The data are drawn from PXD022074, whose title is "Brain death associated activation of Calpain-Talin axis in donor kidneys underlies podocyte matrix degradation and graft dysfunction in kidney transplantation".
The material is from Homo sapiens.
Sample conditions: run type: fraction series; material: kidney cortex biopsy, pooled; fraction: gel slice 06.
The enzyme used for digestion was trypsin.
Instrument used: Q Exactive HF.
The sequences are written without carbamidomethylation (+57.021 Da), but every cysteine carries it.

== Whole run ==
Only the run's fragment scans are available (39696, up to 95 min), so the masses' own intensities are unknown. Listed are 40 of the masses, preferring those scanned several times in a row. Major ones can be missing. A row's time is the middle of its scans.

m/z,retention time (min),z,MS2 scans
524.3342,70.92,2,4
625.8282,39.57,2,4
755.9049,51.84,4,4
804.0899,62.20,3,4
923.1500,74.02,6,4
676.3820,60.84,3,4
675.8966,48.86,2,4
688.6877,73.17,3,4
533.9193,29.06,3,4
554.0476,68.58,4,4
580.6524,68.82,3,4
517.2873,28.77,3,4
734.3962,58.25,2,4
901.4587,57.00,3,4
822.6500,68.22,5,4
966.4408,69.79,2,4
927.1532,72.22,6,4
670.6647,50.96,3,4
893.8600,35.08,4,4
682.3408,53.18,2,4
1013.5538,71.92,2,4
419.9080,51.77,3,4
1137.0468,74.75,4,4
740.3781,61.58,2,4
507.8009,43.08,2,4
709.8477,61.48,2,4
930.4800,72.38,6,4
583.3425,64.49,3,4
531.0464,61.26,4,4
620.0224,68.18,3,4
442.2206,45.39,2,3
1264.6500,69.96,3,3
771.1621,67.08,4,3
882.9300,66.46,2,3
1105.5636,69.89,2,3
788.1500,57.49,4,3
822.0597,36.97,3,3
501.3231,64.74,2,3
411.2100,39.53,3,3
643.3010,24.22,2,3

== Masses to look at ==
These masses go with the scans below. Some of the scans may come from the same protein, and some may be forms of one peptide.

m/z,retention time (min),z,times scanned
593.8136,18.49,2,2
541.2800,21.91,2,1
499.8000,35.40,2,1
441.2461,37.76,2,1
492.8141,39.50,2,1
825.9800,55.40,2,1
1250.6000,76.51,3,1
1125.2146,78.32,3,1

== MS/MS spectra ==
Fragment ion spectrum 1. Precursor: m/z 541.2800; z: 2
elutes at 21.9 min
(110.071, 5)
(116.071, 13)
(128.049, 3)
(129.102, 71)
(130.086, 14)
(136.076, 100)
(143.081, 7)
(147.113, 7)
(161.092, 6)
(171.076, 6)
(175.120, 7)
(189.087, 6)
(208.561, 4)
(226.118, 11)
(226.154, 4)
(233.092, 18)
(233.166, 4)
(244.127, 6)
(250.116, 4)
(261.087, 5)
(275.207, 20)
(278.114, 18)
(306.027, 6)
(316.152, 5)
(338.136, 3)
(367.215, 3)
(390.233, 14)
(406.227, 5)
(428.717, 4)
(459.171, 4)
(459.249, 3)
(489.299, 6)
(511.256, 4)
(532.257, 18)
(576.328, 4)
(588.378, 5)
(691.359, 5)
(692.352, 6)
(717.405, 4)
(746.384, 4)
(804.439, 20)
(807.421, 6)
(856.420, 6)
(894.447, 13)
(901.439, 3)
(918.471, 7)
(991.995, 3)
Proposed sequence: YNSEVVDKK
How sure: almost certain
Protein: Nardilysin (NRDC, O43847)
Interpreted peaks:
y1 147.113
y2 275.207
y3 390.233
y4 489.299
y5 588.378
y6 717.405
y7 804.439
y8 918.471
b2 278.114
y1-H2O 129.102
y1-NH3 130.086
b2-NH3 261.087
a2 250.116
DK internal 244.127
imm(Y) 136.076

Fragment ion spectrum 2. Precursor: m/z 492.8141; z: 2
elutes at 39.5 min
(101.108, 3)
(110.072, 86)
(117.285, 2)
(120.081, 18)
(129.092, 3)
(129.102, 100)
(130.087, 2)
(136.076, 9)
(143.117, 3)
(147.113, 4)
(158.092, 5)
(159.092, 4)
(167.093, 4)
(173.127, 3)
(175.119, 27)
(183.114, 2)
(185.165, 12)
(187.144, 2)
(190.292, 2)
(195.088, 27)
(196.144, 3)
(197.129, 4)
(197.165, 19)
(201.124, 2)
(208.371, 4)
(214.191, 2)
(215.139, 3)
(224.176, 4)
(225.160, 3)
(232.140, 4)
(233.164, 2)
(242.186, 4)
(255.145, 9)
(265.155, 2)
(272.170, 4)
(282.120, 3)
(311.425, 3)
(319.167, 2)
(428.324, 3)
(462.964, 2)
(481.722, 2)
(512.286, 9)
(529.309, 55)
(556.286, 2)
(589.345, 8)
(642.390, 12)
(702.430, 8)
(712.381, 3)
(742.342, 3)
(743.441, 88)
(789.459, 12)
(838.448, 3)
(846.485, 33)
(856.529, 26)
Proposed sequence: KITLPSIGR
How sure: almost certain
Protein: SEC23-interacting protein (SEC23IP, Q9Y6Y8)
Interpreted peaks:
y1 175.119
y2 232.140
y5 529.309
y5++ 265.155
y6 642.390
y7 743.441
y8 856.529
b2 242.186
y1-NH3 158.092
y5-NH3 512.286
b2-H2O 224.176
b2-NH3 225.160
a1 101.108
a2 214.191
Likely interfering peptide: HGSLGFLPR (2+, m/z 492.27): b2 195.088, y2 272.170, b3 282.120, y5 589.345, y6 702.430, b7 712.381, y7 789.459, y8 846.485

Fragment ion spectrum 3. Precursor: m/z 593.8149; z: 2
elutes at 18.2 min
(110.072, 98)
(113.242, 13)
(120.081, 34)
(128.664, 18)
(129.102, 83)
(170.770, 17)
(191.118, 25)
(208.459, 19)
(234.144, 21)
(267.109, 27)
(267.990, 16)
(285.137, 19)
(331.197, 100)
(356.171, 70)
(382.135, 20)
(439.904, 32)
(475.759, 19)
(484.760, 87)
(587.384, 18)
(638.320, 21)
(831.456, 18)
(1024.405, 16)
Proposed sequence: AFHEDKKPSK
How sure: almost certain
Protein: PALM2-AKAP2 fusion protein (PALM2AKAP2, Q9Y2D5)
Interpreted peaks:
y2 234.144
y3 331.197
y5 587.384
y7 831.456
y8++ 484.760
b3 356.171
y1-H2O 129.102
y8-H2O++ 475.759
a2 191.118
HE internal 267.109
HED internal 382.135
imm(H) 110.072
imm(F) 120.081

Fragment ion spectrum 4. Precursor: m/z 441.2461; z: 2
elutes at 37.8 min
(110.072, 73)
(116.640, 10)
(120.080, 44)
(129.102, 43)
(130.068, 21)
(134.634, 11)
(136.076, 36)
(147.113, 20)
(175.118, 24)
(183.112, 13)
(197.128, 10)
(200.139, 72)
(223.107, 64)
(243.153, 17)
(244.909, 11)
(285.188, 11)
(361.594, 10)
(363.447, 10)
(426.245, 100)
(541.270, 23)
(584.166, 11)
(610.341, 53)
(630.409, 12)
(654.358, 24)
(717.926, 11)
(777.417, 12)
Proposed sequence: NLLDGPPR
How sure: almost certain
Protein: FHF complex subunit HOOK-interacting protein 1A (FHIP1A, Q05DH4)
Interpreted peaks:
y1 175.118
y4 426.245
y5 541.270
y6 654.358
a2 200.139

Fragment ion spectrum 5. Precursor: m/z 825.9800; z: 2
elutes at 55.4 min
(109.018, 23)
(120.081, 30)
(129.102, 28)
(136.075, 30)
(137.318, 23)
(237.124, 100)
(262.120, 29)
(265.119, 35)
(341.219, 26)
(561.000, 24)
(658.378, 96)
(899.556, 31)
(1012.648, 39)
Proposed sequence: TYFNILIKPETLAK
How sure: highly likely
Protein: Nardilysin (NRDC, O43847)
Interpreted peaks:
y6 658.378
y8 899.556
y9 1012.648
b2 265.119
y1-H2O 129.102
a2 237.124
FN internal 262.120
NIL internal 341.219
imm(F) 120.081
imm(Y) 136.075

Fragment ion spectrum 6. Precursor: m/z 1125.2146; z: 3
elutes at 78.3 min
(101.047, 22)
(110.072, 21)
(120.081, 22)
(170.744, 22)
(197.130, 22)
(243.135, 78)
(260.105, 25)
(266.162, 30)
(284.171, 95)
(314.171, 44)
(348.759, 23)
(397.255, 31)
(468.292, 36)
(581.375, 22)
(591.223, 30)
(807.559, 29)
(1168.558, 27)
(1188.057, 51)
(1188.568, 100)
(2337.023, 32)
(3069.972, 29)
Proposed sequence: IEAMQMVPVPSSTFGSFFDGDCYIILAIHK
How sure: highly likely
Protein: Villin-1 (VIL1, P09327)
Interpreted peaks:
y2 284.171
y3 397.255
y4 468.292
y5 581.375
b2 243.135
b3 314.171
y2-H2O 266.162
VP internal 197.130
MQ internal 260.105
imm(H) 110.072
imm(F) 120.081

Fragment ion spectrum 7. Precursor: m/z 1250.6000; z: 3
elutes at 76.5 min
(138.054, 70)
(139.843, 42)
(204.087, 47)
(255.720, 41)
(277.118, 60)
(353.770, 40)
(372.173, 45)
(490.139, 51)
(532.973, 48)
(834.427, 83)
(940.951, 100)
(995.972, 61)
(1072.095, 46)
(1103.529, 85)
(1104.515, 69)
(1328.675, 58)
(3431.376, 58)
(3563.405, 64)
Proposed sequence: EFFVDDFEELLEVQQPDPNQPKPEGAQMLAMR as its M+2 isotope
How sure: about even
Competing matches: EFFVDDFEELLEVQQPDPN[Deamidated]QPKPEGAQMLAMR as its M+1 isotope (less likely)
Protein: Disco-interacting protein 2 homolog C (DIP2C, Q9Y2E4), if the peptide is right
Interpreted peaks (best match):
y10 1103.529
y12 1328.675
y15++ 834.427
b2 277.118
y18-NH3++ 995.972

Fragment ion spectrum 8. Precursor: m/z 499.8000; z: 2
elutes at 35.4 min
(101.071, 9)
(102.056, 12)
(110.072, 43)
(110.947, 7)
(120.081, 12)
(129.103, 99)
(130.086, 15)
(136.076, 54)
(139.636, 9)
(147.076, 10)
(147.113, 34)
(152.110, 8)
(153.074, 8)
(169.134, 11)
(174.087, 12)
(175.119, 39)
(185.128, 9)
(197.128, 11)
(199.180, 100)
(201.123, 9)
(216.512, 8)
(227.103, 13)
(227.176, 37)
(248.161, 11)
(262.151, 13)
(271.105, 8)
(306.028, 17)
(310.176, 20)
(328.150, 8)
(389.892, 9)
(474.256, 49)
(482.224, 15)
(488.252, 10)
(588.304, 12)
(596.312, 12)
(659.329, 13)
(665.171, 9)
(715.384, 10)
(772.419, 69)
Proposed sequence: IIIANPETK
How sure: almost certain
Protein: Disco-interacting protein 2 homolog C (DIP2C, Q9Y2E4)
Interpreted peaks:
y1 147.113
y2 248.161
y4 474.256
y5 588.304
y7 772.419
b2 227.176
y1-H2O 129.103
y1-NH3 130.086
a2 199.180
PET internal 328.150
imm(E) 102.056

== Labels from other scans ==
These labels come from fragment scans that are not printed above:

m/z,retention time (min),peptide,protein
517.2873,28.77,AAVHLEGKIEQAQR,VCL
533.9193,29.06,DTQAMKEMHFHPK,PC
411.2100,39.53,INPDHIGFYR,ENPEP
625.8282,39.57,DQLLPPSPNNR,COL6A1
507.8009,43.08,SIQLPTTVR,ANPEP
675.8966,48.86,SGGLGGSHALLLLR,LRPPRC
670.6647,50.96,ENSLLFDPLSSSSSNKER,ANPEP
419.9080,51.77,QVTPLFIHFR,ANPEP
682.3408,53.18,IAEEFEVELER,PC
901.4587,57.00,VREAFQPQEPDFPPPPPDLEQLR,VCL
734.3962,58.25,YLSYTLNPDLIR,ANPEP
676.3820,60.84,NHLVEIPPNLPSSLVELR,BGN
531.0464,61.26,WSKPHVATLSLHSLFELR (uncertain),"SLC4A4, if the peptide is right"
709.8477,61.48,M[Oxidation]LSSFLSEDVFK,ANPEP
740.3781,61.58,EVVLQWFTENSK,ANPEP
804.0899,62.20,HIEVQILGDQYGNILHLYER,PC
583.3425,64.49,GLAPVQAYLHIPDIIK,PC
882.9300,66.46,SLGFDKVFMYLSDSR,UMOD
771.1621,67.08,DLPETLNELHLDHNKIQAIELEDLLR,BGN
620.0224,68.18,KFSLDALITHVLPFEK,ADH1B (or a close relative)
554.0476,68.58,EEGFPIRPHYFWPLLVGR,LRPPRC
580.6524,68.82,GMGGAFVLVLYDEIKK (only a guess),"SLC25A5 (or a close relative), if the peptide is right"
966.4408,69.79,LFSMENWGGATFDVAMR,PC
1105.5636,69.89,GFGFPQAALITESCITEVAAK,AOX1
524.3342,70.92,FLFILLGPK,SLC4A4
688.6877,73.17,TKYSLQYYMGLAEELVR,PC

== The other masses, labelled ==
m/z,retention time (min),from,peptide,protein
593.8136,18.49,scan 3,AFHEDKKPSK,PALM2AKAP2
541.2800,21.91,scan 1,YNSEVVDKK,NRDC
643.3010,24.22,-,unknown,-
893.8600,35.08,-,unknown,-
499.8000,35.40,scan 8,IIIANPETK,DIP2C
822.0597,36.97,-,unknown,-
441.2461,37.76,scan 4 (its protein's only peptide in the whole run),NLLDGPPR,FHIP1A (rests on one peptide)
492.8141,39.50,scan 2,KITLPSIGR,SEC23IP
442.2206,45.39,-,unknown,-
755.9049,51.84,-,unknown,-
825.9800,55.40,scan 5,TYFNILIKPETLAK,NRDC
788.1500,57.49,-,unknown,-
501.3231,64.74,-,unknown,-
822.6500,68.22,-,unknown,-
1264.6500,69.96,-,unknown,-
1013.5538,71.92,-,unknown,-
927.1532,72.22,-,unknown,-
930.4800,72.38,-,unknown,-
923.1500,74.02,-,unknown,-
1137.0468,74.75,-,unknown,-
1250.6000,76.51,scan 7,EFFVDDFEELLEVQQPDPNQPKPEGAQMLAMR as its M+2 isotope (only a guess),"DIP2C, if the peptide is right"
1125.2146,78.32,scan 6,IEAMQMVPVPSSTFGSFFDGDCYIILAIHK,VIL1

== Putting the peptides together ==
- Scans 1 and 5: 2 peptides of Nardilysin (NRDC, O43847). These scans cover residues 801-814 and 986-994 of its 1151 residues.